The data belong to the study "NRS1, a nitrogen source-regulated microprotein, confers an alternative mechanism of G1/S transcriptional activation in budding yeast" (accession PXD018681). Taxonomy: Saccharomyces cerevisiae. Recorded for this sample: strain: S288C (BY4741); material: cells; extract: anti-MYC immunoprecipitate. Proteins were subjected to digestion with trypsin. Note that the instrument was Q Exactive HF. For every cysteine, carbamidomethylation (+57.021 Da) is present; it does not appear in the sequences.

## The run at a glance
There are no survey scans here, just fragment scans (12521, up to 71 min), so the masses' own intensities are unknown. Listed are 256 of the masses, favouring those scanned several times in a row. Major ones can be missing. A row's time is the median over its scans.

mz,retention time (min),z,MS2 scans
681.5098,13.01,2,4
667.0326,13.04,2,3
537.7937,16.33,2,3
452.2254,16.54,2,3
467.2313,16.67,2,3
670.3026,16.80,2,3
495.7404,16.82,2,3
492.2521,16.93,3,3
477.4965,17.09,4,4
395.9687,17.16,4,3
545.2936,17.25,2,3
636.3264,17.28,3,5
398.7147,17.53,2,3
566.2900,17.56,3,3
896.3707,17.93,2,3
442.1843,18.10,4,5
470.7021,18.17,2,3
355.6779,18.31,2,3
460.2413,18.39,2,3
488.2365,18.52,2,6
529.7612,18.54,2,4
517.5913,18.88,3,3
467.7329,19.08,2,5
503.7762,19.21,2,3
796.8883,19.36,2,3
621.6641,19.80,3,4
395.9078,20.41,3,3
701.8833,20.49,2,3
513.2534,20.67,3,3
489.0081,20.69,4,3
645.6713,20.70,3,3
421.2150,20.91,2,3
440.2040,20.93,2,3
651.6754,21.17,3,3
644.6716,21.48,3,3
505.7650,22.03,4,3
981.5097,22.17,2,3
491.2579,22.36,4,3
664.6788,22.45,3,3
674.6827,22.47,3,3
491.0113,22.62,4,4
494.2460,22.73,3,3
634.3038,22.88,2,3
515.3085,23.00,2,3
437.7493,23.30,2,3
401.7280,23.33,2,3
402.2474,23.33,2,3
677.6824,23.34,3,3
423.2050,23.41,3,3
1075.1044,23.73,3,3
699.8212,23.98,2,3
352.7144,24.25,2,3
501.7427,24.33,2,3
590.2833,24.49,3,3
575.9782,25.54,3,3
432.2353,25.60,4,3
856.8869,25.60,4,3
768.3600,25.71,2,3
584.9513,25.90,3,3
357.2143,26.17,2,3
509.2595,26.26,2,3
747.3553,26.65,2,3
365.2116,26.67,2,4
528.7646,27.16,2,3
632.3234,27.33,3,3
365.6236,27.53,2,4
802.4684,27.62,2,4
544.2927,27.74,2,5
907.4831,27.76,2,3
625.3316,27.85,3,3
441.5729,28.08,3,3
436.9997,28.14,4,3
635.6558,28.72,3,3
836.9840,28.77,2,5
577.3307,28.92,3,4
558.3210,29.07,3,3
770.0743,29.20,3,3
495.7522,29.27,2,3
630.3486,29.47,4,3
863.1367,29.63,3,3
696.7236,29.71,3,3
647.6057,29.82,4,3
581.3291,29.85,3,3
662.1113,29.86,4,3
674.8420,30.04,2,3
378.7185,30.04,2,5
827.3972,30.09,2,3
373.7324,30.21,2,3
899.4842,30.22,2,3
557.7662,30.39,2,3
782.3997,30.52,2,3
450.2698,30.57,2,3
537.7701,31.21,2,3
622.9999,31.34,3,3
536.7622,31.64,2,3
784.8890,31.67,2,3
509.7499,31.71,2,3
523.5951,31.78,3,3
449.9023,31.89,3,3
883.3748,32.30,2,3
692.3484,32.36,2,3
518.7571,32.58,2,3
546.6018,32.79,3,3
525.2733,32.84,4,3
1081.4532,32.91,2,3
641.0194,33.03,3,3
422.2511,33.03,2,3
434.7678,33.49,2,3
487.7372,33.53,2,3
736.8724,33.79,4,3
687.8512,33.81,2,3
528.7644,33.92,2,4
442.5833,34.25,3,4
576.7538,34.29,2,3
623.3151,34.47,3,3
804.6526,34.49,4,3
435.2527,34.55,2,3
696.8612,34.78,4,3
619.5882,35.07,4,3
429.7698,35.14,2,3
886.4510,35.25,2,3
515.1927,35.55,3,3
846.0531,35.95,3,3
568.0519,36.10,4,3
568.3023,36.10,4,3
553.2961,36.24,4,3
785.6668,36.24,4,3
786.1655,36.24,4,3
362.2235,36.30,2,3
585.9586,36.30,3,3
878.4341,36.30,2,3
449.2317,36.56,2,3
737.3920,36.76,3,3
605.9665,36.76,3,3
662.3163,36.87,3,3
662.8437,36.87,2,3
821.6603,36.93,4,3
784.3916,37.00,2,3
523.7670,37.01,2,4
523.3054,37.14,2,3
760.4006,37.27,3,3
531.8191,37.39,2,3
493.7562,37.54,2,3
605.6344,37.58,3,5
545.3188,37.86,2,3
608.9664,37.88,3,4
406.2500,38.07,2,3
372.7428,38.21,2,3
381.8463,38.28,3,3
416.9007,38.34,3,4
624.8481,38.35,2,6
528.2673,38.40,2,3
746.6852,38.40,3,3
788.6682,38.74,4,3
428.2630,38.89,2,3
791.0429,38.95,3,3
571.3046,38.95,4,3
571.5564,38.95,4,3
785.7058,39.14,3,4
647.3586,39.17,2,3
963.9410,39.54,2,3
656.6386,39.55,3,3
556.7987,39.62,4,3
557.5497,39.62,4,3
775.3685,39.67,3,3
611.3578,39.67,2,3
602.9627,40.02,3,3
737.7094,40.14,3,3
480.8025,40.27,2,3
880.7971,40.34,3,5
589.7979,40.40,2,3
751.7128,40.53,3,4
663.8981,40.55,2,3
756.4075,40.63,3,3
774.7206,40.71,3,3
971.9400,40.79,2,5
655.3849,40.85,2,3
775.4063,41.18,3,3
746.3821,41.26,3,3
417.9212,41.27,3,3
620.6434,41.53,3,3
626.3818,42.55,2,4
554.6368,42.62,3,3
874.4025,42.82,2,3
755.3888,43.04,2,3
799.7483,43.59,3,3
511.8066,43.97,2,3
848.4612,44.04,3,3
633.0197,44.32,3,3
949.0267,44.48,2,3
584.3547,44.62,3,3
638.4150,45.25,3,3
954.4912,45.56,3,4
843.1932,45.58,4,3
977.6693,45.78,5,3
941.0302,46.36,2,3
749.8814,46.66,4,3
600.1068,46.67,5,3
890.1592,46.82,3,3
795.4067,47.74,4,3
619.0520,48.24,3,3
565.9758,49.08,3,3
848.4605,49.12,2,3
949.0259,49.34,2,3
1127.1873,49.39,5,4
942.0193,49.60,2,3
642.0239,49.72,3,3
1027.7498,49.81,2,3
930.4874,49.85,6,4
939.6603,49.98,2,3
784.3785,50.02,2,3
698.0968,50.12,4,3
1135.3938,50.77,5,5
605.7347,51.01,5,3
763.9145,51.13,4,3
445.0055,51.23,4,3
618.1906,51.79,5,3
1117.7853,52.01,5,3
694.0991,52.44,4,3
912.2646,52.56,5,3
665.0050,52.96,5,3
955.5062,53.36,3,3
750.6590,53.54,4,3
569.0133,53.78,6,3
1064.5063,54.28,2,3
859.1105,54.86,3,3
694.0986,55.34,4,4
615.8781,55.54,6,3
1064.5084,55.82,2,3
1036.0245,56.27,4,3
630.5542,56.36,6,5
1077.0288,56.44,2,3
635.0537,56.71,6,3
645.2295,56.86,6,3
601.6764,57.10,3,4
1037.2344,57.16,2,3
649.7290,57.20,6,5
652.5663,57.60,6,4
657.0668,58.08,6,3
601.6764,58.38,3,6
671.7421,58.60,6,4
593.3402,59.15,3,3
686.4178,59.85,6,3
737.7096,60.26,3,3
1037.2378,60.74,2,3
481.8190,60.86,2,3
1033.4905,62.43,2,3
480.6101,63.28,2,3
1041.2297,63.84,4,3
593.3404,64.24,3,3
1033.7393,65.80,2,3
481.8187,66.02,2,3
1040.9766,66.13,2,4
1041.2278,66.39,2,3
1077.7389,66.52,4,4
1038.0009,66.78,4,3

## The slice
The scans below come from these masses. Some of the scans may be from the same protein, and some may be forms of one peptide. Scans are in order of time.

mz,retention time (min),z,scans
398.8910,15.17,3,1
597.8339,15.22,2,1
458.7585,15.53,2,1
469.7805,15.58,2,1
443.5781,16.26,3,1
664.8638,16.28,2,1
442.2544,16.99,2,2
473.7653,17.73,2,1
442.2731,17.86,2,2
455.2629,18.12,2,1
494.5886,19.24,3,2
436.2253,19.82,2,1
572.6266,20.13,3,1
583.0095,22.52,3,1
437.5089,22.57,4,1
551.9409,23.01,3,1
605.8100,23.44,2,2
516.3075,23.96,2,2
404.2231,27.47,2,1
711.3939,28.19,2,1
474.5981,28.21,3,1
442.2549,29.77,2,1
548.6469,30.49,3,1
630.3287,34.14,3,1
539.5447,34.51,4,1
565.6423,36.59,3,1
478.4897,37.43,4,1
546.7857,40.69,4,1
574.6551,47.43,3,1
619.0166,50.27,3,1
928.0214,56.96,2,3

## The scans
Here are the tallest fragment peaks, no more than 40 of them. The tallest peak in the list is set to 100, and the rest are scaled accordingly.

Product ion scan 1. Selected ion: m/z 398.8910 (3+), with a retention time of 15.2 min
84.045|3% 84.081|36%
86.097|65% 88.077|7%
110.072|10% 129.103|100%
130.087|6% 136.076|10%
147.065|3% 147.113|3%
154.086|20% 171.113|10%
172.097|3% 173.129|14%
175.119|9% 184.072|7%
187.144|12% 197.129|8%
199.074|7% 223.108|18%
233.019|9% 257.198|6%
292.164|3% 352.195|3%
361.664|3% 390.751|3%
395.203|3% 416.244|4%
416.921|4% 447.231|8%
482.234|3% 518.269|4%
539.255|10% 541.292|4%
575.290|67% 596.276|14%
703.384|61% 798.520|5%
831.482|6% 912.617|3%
Top hit: ISYKKGAASNR [0.99]
Source protein: Large ribosomal subunit protein eL36B (RPL36B, O14455) (or a close relative)
Assigned peaks: 84.081: immonium K-NH3, 86.097: immonium L/I, 136.076: immonium Y, 173.129: a2, 175.119: y1, 257.198: KK internal, 292.164: YK internal, 352.195: y7^2, 416.244: y8^2, 447.231: y4, 518.269: y5, 541.292: y10^2, 575.290: y6, 703.384: y7, 831.482: y8

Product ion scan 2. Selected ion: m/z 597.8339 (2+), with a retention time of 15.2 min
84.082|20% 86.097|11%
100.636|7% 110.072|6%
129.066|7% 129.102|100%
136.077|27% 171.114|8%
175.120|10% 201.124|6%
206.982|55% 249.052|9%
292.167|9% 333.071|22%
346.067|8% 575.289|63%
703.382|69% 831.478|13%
The same neutral mass as scan 1, at another charge and at about the same time. Recurring here: that scan's y1, y6, y7 and y8.
Top hit: ISYKKGAASNR [0.99]
Source protein: Large ribosomal subunit protein eL36B (RPL36B, O14455) (or a close relative)
Assigned peaks: 84.082: immonium K-NH3, 86.097: immonium L/I, 129.066: GA internal, 136.077: immonium Y, 175.120: y1, 201.124: b2, 292.167: YK internal, 575.289: y6, 703.382: y7, 831.478: y8

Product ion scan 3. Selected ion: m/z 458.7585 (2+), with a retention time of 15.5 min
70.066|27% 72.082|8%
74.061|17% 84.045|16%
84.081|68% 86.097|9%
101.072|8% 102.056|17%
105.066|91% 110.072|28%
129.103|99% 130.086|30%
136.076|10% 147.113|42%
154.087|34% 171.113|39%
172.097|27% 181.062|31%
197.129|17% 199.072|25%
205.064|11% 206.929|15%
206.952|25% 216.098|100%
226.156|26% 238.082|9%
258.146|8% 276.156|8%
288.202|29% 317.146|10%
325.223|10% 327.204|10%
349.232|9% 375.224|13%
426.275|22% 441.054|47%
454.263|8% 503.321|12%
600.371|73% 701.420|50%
Top hit: SQTPKVEK [0.99]
Source protein: Small ribosomal subunit protein eS30A (RPS30A, P0CX33)
Assigned peaks: 70.066: immonium P, 72.082: immonium V, 74.061: immonium T, 84.045: immonium E-H2O, 84.081: immonium K-NH3, 101.072: immonium Q, 102.056: immonium E, 129.103: y1-H2O, 130.086: y1-NH3, 147.113: y1, 199.072: b2-NH3, 216.098: b2, 258.146: y2-H2O, 276.156: y2, 317.146: b3, 325.223: PKV internal, 327.204: TPK internal, 375.224: y3, 426.275: TPKV internal, 454.263: PKVE internal, 503.321: y4, 600.371: y5, 701.420: y6

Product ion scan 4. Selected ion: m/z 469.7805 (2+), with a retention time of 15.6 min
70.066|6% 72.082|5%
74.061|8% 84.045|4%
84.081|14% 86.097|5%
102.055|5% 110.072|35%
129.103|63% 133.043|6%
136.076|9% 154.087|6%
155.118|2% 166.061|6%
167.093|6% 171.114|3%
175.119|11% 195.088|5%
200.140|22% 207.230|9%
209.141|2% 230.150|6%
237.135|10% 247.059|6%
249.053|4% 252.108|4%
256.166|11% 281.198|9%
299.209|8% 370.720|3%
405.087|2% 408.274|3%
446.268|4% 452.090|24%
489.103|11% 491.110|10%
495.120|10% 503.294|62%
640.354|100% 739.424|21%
Top hit: AKVHGSLAR [0.98]
Source protein: Small ribosomal subunit protein eS30A (RPS30A, P0CX33)
Assigned peaks: 72.082: immonium V, 84.081: immonium K-NH3, 86.097: immonium L/I, 110.072: immonium H, 167.093: HG-CO internal, 175.119: y1, 195.088: HG internal, 200.140: b2, 209.141: VH-CO internal, 237.135: VH internal, 281.198: b3-H2O, 299.209: b3, 503.294: y5, 640.354: y6, 739.424: y7

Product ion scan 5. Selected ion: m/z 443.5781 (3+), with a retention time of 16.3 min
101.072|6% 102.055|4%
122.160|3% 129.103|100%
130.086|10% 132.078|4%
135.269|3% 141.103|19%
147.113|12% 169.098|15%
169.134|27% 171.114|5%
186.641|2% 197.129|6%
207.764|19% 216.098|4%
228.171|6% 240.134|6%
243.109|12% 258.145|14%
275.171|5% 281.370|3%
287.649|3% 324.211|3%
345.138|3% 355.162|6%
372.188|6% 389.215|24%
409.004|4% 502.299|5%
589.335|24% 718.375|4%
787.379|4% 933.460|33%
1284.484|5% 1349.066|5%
Top hit: APVKSQESINQK [0.99]
Source protein: Large ribosomal subunit protein eL30 (RPL30, P14120)
Assigned peaks: 101.072: immonium Q, 102.055: immonium E, 129.103: y1-H2O, 130.086: y1-NH3, 141.103: a2, 147.113: y1, 169.098: b2, 169.134: PV-CO internal, 197.129: PV internal, 216.098: SQ internal, 228.171: VK internal, 243.109: NQ internal, 258.145: y2-NH3, 275.171: y2, 345.138: SQE internal, 372.188: y3-NH3, 389.215: y3, 502.299: y4, 589.335: y5, 718.375: y6, 933.460: y8

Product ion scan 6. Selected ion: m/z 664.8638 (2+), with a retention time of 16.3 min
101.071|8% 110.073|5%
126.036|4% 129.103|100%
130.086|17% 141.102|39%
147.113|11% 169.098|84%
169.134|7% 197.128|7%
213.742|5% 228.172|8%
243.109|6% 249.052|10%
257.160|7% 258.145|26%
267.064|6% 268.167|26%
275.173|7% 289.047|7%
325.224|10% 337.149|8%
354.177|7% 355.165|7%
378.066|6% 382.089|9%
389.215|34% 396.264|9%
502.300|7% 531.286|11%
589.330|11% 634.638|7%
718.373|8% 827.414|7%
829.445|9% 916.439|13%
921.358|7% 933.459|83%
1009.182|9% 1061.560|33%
The same neutral mass as scan 5, at another charge and at about the same time. Recurring here: that scan's b2, y1, y2, y3, y4, y5, y6 and y8.
Top hit: APVKSQESINQK [0.99]
Source protein: Large ribosomal subunit protein eL30 (RPL30, P14120)
Assigned peaks: 101.071: immonium Q, 129.103: y1-H2O, 130.086: y1-NH3, 141.102: a2, 147.113: y1, 169.098: b2, 169.134: PV-CO internal, 197.128: PV internal, 228.172: VK internal, 243.109: NQ internal, 257.160: y2-H2O, 258.145: y2-NH3, 268.167: b3, 275.173: y2, 325.224: PVK internal, 389.215: y3, 396.264: b4, 502.300: y4, 531.286: y9^2, 589.330: y5, 718.373: y6, 827.414: b8, 916.439: y8-NH3, 933.459: y8, 1061.560: y9

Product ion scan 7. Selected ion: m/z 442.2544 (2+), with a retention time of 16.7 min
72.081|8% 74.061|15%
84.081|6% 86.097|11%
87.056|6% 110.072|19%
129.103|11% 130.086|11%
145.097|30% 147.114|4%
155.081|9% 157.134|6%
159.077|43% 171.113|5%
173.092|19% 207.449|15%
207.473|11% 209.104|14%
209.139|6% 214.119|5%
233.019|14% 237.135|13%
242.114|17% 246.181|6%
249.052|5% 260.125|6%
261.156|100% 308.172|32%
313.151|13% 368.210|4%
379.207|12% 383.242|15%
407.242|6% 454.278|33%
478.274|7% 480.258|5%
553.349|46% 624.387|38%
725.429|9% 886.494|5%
Top hit: SATAVAHVK [0.99]
Source protein: Small ribosomal subunit protein uS9A (RPS16A, P0CX51)
Assigned peaks: 72.081: immonium V, 74.061: immonium T, 84.081: immonium K-NH3, 110.072: immonium H, 129.103: y1-H2O, 130.086: y1-NH3, 145.097: AT-CO internal, 147.114: y1, 155.081: AT-H2O internal, 159.077: b2, 171.113: AV internal, 173.092: AT internal, 209.104: AH internal, 209.139: HV-CO internal, 237.135: HV internal, 242.114: b3-H2O, 246.181: y2, 260.125: b3, 308.172: VAH internal, 313.151: b4-H2O, 379.207: AVAH internal, 383.242: y3, 407.242: VAHV internal, 454.278: y4, 553.349: y5, 624.387: y6, 725.429: y7

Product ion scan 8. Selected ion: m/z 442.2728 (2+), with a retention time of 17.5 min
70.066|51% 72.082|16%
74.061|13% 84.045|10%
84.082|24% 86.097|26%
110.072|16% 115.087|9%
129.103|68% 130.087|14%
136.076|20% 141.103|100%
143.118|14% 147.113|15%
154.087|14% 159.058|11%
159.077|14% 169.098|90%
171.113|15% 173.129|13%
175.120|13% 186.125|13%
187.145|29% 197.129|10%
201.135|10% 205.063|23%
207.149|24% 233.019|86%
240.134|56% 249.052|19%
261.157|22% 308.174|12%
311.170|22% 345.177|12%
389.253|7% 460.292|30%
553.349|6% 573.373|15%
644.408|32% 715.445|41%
Top hit: [+26.0157]-AAAALAGGKK [0.85]
Source protein: Small ribosomal subunit protein eS25A (RPS25A, Q3E792) (or a close relative)
Assigned peaks: 70.066: a1, 84.082: immonium K-NH3, 86.097: immonium L/I, 129.103: y1-H2O, 130.087: y1-NH3, 141.103: a2, 147.113: y1, 169.098: b2, 186.125: GK internal, 240.134: b3, 311.170: b4, 389.253: y4, 460.292: y5, 573.373: y6, 644.408: y7, 715.445: y8

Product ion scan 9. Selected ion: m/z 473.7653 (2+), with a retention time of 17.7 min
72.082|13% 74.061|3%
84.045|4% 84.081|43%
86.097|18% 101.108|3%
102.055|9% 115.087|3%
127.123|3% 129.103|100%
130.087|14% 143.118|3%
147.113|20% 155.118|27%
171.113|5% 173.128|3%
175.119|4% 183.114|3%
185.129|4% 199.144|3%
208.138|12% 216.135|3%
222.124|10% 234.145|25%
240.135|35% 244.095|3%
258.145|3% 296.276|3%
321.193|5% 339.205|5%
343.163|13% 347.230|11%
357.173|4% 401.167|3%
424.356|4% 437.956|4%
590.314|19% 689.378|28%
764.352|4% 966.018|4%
Top hit: EKVNELSK [0.90]
Source protein: Alpha-S1-casein (CSN1S1, P02662, Bos taurus), a common contaminant
Assigned peaks: 72.082: immonium V, 84.045: immonium E-H2O, 84.081: immonium K-NH3, 86.097: immonium L/I, 101.108: immonium K, 102.055: a1, 129.103: y1-H2O, 130.087: y1-NH3, 147.113: y1, 216.135: y2-H2O, 234.145: y2, 240.135: b2-H2O, 244.095: NE internal, 258.145: b2, 339.205: b3-H2O, 343.163: VNE internal, 347.230: y3, 590.314: y5, 689.378: y6

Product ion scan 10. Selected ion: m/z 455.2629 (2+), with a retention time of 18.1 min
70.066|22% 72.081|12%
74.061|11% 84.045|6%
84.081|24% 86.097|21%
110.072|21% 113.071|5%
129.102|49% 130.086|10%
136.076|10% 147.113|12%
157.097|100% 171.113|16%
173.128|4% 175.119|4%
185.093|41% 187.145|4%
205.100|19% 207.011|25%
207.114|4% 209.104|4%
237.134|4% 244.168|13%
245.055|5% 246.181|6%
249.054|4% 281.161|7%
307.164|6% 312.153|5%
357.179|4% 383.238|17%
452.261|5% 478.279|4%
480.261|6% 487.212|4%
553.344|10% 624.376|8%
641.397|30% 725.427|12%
Against scan 7, the neutral mass is about 26.02 Da heavier. Shared peaks include that scan's y1, y2, y3, y5, y6 and y7. Shifted by that mass: that scan's b2 to 185.093.
Top hit: [+26.0157]-SATAVAHVK [0.75]
Source protein: Small ribosomal subunit protein uS9A (RPS16A, P0CX51), if the peptide is right
Assigned peaks: 72.081: immonium V, 74.061: immonium T, 84.081: immonium K-NH3, 110.072: immonium H, 129.102: y1-H2O, 130.086: y1-NH3, 147.113: y1, 157.097: a2, 171.113: AV internal, 185.093: b2, 209.104: AH internal, 237.134: HV internal, 246.181: y2, 357.179: b4, 383.238: y3, 553.344: y5, 624.376: y6, 725.427: y7

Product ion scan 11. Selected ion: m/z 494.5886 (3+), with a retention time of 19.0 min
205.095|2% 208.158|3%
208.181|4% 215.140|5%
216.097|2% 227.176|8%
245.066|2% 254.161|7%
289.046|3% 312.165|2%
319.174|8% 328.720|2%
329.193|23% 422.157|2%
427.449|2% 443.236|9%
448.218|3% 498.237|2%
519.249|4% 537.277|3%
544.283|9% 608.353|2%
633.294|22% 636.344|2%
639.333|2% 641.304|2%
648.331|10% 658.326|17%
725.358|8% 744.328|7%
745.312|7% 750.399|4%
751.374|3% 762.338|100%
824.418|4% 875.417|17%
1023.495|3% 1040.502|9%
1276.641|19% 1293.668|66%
Top hit: STPRPEGVNTNPGR [0.99]
Source protein: Protein ARG5,6, mitochondrial (ARG5,6, Q01217)
Assigned peaks: 216.097: NT internal, 254.161: PR internal, 312.165: y3-NH3, 329.193: y3, 443.236: y4, 537.277: PRPEG internal, 544.283: y5, 636.344: PRPEGV internal, 641.304: y6-NH3, 658.326: y6, 725.358: b7, 824.418: b8, 1040.502: y10, 1276.641: y12-NH3, 1293.668: y12

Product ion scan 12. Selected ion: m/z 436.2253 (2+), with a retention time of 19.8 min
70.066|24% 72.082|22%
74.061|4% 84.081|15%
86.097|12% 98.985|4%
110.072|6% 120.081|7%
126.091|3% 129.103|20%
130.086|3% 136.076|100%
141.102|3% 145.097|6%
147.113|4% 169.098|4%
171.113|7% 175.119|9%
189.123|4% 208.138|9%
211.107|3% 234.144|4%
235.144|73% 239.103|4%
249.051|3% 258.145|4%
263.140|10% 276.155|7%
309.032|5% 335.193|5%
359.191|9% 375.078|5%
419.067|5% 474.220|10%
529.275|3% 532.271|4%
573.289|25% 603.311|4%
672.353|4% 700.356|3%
Top hit: no peptide assigned

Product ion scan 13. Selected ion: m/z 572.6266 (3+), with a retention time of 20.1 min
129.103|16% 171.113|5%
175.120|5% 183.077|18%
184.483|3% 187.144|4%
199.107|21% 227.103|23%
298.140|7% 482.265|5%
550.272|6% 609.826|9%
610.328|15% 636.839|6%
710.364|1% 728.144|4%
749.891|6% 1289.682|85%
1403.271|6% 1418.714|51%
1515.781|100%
Top hit: [+42.0106]-SAPEAQQQKRGGFGGR [0.90]
Source protein: Small ribosomal subunit protein uS5 (RPS2, P25443)
Assigned peaks: 175.120: y1, 183.077: b2-H2O, 199.107: PE-CO internal, 227.103: PE internal, 298.140: b3, 550.272: y6, 609.826: y11^2, 636.839: y12-NH3^2, 1289.682: y12, 1418.714: y13, 1515.781: y14

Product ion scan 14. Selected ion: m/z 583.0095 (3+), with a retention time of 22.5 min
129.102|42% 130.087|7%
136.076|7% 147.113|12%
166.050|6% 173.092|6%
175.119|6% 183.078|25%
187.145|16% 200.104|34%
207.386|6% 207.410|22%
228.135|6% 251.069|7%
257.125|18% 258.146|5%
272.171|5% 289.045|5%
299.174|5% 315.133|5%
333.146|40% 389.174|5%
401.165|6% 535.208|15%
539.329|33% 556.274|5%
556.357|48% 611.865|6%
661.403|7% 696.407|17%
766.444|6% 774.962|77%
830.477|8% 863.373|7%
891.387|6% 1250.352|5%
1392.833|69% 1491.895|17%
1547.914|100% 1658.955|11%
Top hit: AQGVAVQLKRQPAQPR [0.90]
Source protein: Large ribosomal subunit protein eL21A (RPL21A, Q02753) (or a close relative)
Assigned peaks: 175.119: y1, 183.078: b2-NH3, 200.104: b2, 228.135: GVA internal, 257.125: b3, 272.171: y2, 299.174: AVQ internal, 696.407: y12^2, 1547.914: y14, 1658.955: y15-NH3

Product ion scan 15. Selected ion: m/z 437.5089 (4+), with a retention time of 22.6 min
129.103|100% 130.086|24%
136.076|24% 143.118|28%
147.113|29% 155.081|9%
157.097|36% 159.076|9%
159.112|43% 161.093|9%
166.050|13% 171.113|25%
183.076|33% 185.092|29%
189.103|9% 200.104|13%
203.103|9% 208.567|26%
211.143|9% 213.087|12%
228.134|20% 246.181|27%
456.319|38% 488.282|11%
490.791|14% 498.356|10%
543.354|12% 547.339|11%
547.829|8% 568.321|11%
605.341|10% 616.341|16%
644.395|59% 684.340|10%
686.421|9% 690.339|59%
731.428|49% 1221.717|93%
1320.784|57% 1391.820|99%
Top hit: AQGVAVQLKRQPAQPR [0.90]
Source protein: Large ribosomal subunit protein eL21A (RPL21A, Q02753) (or a close relative)
Assigned peaks: 183.076: b2-NH3, 200.104: b2, 228.134: GVA internal, 490.791: y8^2, 547.339: y9^2, 568.321: y5, 1221.717: y10, 1320.784: y11, 1391.820: y12

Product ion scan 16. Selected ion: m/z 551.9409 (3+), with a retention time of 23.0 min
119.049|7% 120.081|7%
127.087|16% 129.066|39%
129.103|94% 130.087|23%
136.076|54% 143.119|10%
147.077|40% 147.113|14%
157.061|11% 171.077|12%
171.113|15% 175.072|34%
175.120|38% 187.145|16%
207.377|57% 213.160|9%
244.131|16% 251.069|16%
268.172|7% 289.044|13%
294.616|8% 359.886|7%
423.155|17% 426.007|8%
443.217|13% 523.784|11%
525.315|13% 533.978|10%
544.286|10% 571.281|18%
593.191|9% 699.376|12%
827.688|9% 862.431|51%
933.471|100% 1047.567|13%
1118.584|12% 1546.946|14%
Top hit: SSSSTSALAYKQMHR [0.99]
Source protein: Acetolactate synthase small subunit, mitochondrial (ILV6, P25605)
Assigned peaks: 136.076: immonium Y, 147.077: a2, 157.061: b2-H2O, 175.072: b2, 175.120: y1, 443.217: y3, 523.784: y8^2, 571.281: y4, 699.376: y5, 862.431: y6, 933.471: y7

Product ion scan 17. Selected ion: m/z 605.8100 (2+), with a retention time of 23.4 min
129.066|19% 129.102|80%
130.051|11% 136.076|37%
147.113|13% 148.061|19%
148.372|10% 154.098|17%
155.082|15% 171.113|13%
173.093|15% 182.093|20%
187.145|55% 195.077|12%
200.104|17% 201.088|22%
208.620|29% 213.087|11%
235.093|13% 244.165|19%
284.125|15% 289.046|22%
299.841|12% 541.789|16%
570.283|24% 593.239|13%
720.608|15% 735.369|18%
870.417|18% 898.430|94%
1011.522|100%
Top hit: QAIYTRATASE [0.99]
Source protein: Small ribosomal subunit protein eS25A (RPS25A, Q3E792)
Assigned peaks: 130.051: y1-H2O, 136.076: immonium Y, 148.061: y1, 155.082: AT-H2O internal, 173.093: AT internal, 182.093: b2-H2O, 200.104: b2, 235.093: y2, 735.369: y7, 898.430: y8, 1011.522: y9

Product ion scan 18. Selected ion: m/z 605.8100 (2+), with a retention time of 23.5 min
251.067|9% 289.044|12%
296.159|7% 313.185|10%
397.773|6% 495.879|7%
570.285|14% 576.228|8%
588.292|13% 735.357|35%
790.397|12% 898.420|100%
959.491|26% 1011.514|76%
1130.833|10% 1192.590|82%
The same precursor as scan 17 and at about the same time. Recurring here: that scan's y7, y8 and y9.
Top hit: QAIYTRATASE [0.90]
Source protein: Small ribosomal subunit protein eS25A (RPS25A, Q3E792)
Assigned peaks: 296.159: b3-NH3, 313.185: b3, 735.357: y7, 898.420: y8, 959.491: b9-NH3, 1011.514: y9

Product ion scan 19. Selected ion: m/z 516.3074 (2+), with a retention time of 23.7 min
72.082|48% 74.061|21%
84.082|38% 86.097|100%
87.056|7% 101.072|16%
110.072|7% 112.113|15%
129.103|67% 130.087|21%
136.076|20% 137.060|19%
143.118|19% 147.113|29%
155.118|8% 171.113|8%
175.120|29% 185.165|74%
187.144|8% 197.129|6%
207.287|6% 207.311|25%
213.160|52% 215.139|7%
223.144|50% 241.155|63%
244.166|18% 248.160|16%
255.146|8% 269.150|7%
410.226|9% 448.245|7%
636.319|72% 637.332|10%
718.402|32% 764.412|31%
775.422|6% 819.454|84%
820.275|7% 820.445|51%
Top hit: VITGNKIMR [0.65]
Source protein: Small ribosomal subunit protein uS15 (RPS13, P05756), if the peptide is right
Assigned peaks: 72.082: immonium V, 74.061: immonium T, 84.082: immonium K-NH3, 86.097: immonium L/I, 87.056: immonium N, 175.120: y1, 185.165: a2, 213.160: b2, 410.226: y7^2, 718.402: y6, 819.454: y7

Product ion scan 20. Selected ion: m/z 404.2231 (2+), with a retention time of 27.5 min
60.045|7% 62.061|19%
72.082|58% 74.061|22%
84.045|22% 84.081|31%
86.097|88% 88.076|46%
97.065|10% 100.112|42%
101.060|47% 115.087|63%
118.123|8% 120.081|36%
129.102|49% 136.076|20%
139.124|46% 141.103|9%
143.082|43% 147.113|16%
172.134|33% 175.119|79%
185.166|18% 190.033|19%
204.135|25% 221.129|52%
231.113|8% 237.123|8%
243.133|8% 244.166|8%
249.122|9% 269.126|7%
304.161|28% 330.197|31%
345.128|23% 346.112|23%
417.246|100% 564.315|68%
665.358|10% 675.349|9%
Top hit: AATFIER [0.98]
Source protein: Omega-amidase NIT3 (NIT3, P49954)
Assigned peaks: 74.061: immonium T, 84.045: immonium E-H2O, 86.097: immonium L/I, 115.087: a2, 120.081: immonium F, 143.082: b2, 175.119: y1, 221.129: TF-CO internal, 231.113: TF-H2O internal, 243.133: IE internal, 249.122: TF internal, 304.161: y2, 417.246: y3, 564.315: y4, 665.358: y5

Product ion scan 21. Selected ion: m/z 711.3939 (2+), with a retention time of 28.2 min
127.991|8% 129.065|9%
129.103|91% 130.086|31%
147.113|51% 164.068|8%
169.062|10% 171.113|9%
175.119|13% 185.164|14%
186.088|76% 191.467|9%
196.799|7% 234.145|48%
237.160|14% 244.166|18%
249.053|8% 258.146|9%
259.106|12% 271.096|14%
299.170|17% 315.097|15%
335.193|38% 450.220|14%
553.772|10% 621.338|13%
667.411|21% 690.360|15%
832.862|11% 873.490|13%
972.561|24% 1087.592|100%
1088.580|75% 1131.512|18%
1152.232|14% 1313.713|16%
Top hit: GQIVGRYVVDTSK [0.99]
Source protein: Alcohol dehydrogenase 1 (ADH1, P00330)
Assigned peaks: 129.103: y1-H2O, 130.086: y1-NH3, 147.113: y1, 169.062: b2-NH3, 186.088: b2, 234.145: y2, 299.170: b3, 335.193: y3, 450.220: y4, 873.490: b8, 972.561: b9, 1087.592: b10

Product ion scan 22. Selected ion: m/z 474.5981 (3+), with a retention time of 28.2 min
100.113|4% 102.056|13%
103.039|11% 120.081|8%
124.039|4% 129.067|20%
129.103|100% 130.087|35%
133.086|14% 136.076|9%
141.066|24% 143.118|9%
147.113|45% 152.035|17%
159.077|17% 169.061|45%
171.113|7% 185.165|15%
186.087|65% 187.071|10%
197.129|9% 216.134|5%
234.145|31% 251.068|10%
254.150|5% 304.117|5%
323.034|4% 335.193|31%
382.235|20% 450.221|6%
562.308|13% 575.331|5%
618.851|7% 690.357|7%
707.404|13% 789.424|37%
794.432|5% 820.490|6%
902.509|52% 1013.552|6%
The same neutral mass as scan 21, in a different charge state and at about the same time. Recurring here: scan 21's b2, y1, y2, y3 and y4.
Top hit: GQIVGRYVVDTSK [0.99]
Source protein: Alcohol dehydrogenase 1 (ADH1, P00330)
Assigned peaks: 129.103: y1-H2O, 130.087: y1-NH3, 136.076: immonium Y, 147.113: y1, 169.061: b2-NH3, 186.087: b2, 216.134: y2-H2O, 234.145: y2, 304.117: DTS internal, 335.193: y3, 450.221: y4, 562.308: y10^2, 618.851: y11^2

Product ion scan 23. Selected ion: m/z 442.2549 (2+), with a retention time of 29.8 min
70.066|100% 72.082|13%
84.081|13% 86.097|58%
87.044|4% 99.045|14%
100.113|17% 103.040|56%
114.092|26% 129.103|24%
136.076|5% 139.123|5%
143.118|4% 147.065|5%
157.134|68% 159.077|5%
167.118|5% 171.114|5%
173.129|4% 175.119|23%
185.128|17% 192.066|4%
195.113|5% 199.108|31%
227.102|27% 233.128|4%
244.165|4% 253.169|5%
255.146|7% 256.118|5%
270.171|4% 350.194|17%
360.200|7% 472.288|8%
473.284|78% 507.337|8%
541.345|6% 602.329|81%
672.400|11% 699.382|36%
Top hit: AIPELNAR [0.98]
Source protein: Guanylate kinase (GUK1, P15454)
Assigned peaks: 70.066: immonium P, 86.097: immonium L/I, 157.134: a2, 167.118: b2-H2O, 175.119: y1, 185.128: b2, 199.108: PE-CO internal, 227.102: PE internal, 350.194: y6^2, 360.200: y3, 473.284: y4, 602.329: y5, 699.382: y6

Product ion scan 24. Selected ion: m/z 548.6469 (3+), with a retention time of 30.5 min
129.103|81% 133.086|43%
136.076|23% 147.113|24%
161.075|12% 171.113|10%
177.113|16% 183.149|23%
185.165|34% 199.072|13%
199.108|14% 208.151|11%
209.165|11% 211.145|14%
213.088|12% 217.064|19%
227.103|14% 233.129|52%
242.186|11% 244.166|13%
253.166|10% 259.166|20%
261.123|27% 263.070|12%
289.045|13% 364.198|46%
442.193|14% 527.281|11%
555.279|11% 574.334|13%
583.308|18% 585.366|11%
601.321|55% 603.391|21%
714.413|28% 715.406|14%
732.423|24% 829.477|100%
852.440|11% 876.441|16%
Top hit: [+42.0106]-STEKILTPESQLKK [0.90]
Source protein: Large ribosomal subunit protein uL30B (RPL7B, Q12213)
Assigned peaks: 129.103: y1-H2O, 147.113: y1, 213.088: b2-H2O, 442.193: PESQ internal, 555.279: PESQL internal, 583.308: b5-H2O, 585.366: y5-H2O, 601.321: b5, 603.391: y5, 714.413: b6, 715.406: y6-NH3, 732.423: y6, 829.477: y7

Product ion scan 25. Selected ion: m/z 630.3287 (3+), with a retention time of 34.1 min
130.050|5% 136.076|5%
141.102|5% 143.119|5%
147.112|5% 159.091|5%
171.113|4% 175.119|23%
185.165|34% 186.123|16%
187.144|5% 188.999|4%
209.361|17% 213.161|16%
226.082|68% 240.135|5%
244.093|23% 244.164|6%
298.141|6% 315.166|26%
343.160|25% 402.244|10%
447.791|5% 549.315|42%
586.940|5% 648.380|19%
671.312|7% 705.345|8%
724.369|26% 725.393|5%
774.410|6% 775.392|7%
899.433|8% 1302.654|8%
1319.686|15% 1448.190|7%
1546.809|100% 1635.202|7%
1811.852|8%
Top hit: [+42.0106]-SNVVQARDNSQVFGVAR [0.99]
Source protein: Small ribosomal subunit protein uS11A (RPS14A, P06367)
Assigned peaks: 130.050: b1, 143.119: VA-CO internal, 171.113: VA internal, 175.119: y1, 226.082: b2-H2O, 244.093: b2, 315.166: a3, 343.160: b3, 402.244: y4, 549.315: y5, 648.380: y6, 724.369: y13^2, 1302.654: y12-NH3, 1319.686: y12, 1546.809: y14

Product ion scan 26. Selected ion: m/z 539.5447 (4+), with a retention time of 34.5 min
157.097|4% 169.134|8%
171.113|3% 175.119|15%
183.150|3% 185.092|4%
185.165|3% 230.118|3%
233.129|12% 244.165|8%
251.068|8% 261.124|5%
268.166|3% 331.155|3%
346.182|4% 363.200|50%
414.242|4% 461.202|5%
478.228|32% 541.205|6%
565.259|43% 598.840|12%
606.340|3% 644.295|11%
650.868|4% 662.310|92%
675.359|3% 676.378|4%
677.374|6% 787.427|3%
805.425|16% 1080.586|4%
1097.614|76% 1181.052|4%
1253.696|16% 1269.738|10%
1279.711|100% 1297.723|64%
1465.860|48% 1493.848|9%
Top hit: SGLRIGRIEDVTPVPSDSTR [0.90]
Source protein: Small ribosomal subunit protein uS11A (RPS14A, P06367) (or a close relative)
Assigned peaks: 157.097: PS-CO internal, 171.113: GL internal, 175.119: y1, 185.092: PS internal, 363.200: y3, 414.242: b4, 461.202: y4-NH3, 478.228: y4, 565.259: y5, 598.840: b11^2, 644.295: y6-H2O, 662.310: y6, 1080.586: b10-NH3, 1097.614: b10, 1269.738: a12, 1279.711: b12-H2O, 1297.723: b12, 1465.860: a14, 1493.848: b14

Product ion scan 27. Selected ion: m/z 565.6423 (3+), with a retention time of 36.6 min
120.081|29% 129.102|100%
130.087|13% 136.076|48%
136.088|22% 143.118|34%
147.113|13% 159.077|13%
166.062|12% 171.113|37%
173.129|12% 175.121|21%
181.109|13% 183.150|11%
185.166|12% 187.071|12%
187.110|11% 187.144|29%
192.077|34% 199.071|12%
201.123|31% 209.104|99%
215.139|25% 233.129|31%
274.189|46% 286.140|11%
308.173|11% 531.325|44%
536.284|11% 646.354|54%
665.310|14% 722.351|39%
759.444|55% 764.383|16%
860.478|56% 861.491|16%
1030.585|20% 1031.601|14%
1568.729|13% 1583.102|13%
Top hit: AHVDLEGLTLDKEVR [0.99]
Source protein: Argininosuccinate synthase (ARG1, P22768)
Assigned peaks: 143.118: GL-CO internal, 159.077: EG-CO internal, 171.113: GL internal, 175.121: y1, 181.109: a2, 187.071: EG internal, 187.144: LT-CO internal, 209.104: b2, 215.139: LT internal, 274.189: y2, 308.173: b3, 531.325: y4, 536.284: b5, 646.354: y5, 722.351: b7, 759.444: y6, 860.478: y7, 1030.585: y9

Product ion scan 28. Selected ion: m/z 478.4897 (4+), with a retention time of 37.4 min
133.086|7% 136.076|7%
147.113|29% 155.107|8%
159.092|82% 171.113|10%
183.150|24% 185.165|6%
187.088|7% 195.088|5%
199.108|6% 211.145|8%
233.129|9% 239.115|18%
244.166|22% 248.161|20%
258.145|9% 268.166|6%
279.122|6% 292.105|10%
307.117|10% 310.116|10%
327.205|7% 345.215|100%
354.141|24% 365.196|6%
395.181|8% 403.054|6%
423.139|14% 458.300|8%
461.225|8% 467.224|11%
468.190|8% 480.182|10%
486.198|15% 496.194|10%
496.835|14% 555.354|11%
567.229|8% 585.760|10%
Top hit: HTDLHAWHGDWPLPTK [0.99]
Source protein: a variant or close relative of Alcohol dehydrogenase 1 (ADH1, P00330)
Assigned peaks: 147.113: y1, 159.092: immonium W, 171.113: PT-CO internal, 183.150: PL-CO internal, 195.088: HG internal, 199.108: PT internal, 211.145: PL internal, 239.115: b2, 248.161: y2, 310.116: HGD internal, 327.205: y3-H2O, 345.215: y3, 354.141: b3, 395.181: HAW internal, 458.300: y4, 467.224: b4, 496.194: WHGD internal, 555.354: y5, 585.760: b10^2

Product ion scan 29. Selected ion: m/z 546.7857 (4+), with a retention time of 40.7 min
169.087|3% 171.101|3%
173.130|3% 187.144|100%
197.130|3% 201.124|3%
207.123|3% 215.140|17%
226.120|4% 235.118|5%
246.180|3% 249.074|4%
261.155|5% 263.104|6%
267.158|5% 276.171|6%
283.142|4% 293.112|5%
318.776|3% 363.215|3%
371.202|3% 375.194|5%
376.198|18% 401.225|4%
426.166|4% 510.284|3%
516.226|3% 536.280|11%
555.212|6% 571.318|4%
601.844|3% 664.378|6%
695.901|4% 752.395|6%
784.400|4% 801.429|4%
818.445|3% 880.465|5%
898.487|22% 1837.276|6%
Top hit: TIFKDFYELEPHKFQNK [0.90]
Source protein: Glycogen phosphorylase, muscle form (PYGM, P00489, Oryctolagus cuniculus), a common contaminant
Assigned peaks: 187.144: a2, 197.130: b2-H2O, 207.123: PH-CO internal, 215.140: b2, 235.118: PH internal, 261.155: y2, 263.104: DF internal, 276.171: FK internal, 293.112: YE internal, 363.215: PHK internal, 371.202: y3-H2O, 401.225: y6^2, 426.166: DFY internal, 510.284: PHKF internal, 536.280: y4, 664.378: y5, 752.395: b6, 784.400: y6-NH3, 801.429: y6, 898.487: y7

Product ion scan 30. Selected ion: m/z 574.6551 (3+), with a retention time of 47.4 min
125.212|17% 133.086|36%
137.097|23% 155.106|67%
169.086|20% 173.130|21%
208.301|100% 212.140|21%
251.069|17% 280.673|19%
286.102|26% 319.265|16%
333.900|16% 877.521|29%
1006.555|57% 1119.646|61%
Top hit: LSSESVIEQIVKYAR [0.60]
Source protein: Small ribosomal subunit protein uS15 (RPS13, P05756), if the peptide is right
Assigned peaks: 173.130: a2, 877.521: y7, 1006.555: y8, 1119.646: y9

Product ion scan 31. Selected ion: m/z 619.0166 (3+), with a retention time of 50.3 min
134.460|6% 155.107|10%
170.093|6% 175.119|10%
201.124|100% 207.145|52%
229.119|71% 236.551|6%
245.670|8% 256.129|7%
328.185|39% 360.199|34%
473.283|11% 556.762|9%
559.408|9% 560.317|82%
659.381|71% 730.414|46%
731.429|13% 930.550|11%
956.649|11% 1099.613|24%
Top hit: DIVLTQSPASLAVSLGQR [0.99]
Assigned peaks: 175.119: y1, 201.124: a2, 229.119: b2, 256.129: SPA internal, 328.185: b3, 360.199: y3, 473.283: y4, 560.317: y5, 659.381: y6, 730.414: y7, 930.550: y9

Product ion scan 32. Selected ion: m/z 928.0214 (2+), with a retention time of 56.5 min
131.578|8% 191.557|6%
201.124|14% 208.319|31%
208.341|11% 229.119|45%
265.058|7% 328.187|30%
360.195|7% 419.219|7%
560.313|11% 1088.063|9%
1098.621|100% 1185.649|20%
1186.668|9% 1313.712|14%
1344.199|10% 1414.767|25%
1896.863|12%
Same neutral mass as scan 31, at another charge, but 6 min later. The peaks in common include scan 31's b2, b3, y3 and y5.
Top hit: DIVLTQSPASLAVSLGQR [0.90]
Assigned peaks: 201.124: a2, 229.119: b2, 328.187: b3, 360.195: y3, 560.313: y5, 1098.621: y11, 1185.649: y12, 1313.712: y13, 1414.767: y14

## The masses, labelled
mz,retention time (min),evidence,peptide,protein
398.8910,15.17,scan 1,ISYKKGAASNR,RPL36B (or a close relative)
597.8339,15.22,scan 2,ISYKKGAASNR,RPL36B (or a close relative)
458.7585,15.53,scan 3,SQTPKVEK,RPS30A
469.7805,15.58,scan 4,AKVHGSLAR,RPS30A
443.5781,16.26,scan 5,APVKSQESINQK,RPL30
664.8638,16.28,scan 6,APVKSQESINQK,RPL30
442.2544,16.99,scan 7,SATAVAHVK,RPS16A
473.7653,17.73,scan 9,EKVNELSK,"CSN1S1 of Bos taurus, a contaminant"
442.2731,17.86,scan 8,[+26.0157]-AAAALAGGKK,RPS25A (or a close relative)
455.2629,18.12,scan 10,[+26.0157]-SATAVAHVK (uncertain),"RPS16A, if the peptide is right"
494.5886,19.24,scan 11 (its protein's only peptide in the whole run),STPRPEGVNTNPGR,"ARG5,6 (rests on one peptide)"
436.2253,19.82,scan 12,unassigned,-
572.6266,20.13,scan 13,[+42.0106]-SAPEAQQQKRGGFGGR,RPS2
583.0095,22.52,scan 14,AQGVAVQLKRQPAQPR,RPL21A (or a close relative)
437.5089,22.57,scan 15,AQGVAVQLKRQPAQPR,RPL21A (or a close relative)
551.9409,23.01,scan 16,SSSSTSALAYKQMHR,ILV6
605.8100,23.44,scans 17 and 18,QAIYTRATASE,RPS25A
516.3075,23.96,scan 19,VITGNKIMR (uncertain),"RPS13, if the peptide is right"
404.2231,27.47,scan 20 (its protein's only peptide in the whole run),AATFIER,NIT3 (rests on one peptide)
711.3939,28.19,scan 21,GQIVGRYVVDTSK,ADH1
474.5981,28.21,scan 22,GQIVGRYVVDTSK,ADH1
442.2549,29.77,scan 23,AIPELNAR,GUK1
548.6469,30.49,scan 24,[+42.0106]-STEKILTPESQLKK,RPL7B
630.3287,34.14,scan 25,[+42.0106]-SNVVQARDNSQVFGVAR,RPS14A
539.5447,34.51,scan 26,SGLRIGRIEDVTPVPSDSTR,RPS14A (or a close relative)
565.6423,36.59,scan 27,AHVDLEGLTLDKEVR,ARG1
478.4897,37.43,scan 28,HTDLHAWHGDWPLPTK,a variant or close relative of ADH1
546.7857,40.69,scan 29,TIFKDFYELEPHKFQNK,"PYGM of Oryctolagus cuniculus, a contaminant"
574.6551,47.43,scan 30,LSSESVIEQIVKYAR (uncertain),"RPS13, if the peptide is right"
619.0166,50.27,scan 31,DIVLTQSPASLAVSLGQR,-
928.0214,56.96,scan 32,DIVLTQSPASLAVSLGQR,-

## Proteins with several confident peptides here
- Scans 3 and 4: 2 peptides of Small ribosomal subunit protein eS30A (RPS30A, P0CX33). These scans cover residues 2-10 and 16-23 of its 63 residues.
- Scans 8, 17 and 18: 2 peptides of Small ribosomal subunit protein eS25A (RPS25A, Q3E792). These scans cover residues 13-22 and 98-108 of its 108 residues. 1 of the peptides could also come from a close relative.
- Scans 21, 22 and 28: 2 peptides of Alcohol dehydrogenase 1 (ADH1, P00330) or of its close relatives.
- Scans 25 and 26: 2 peptides of Small ribosomal subunit protein uS11A (RPS14A, P06367). These scans cover residues 2-18 and 108-127 of its 137 residues. 1 of the peptides could also come from a close relative.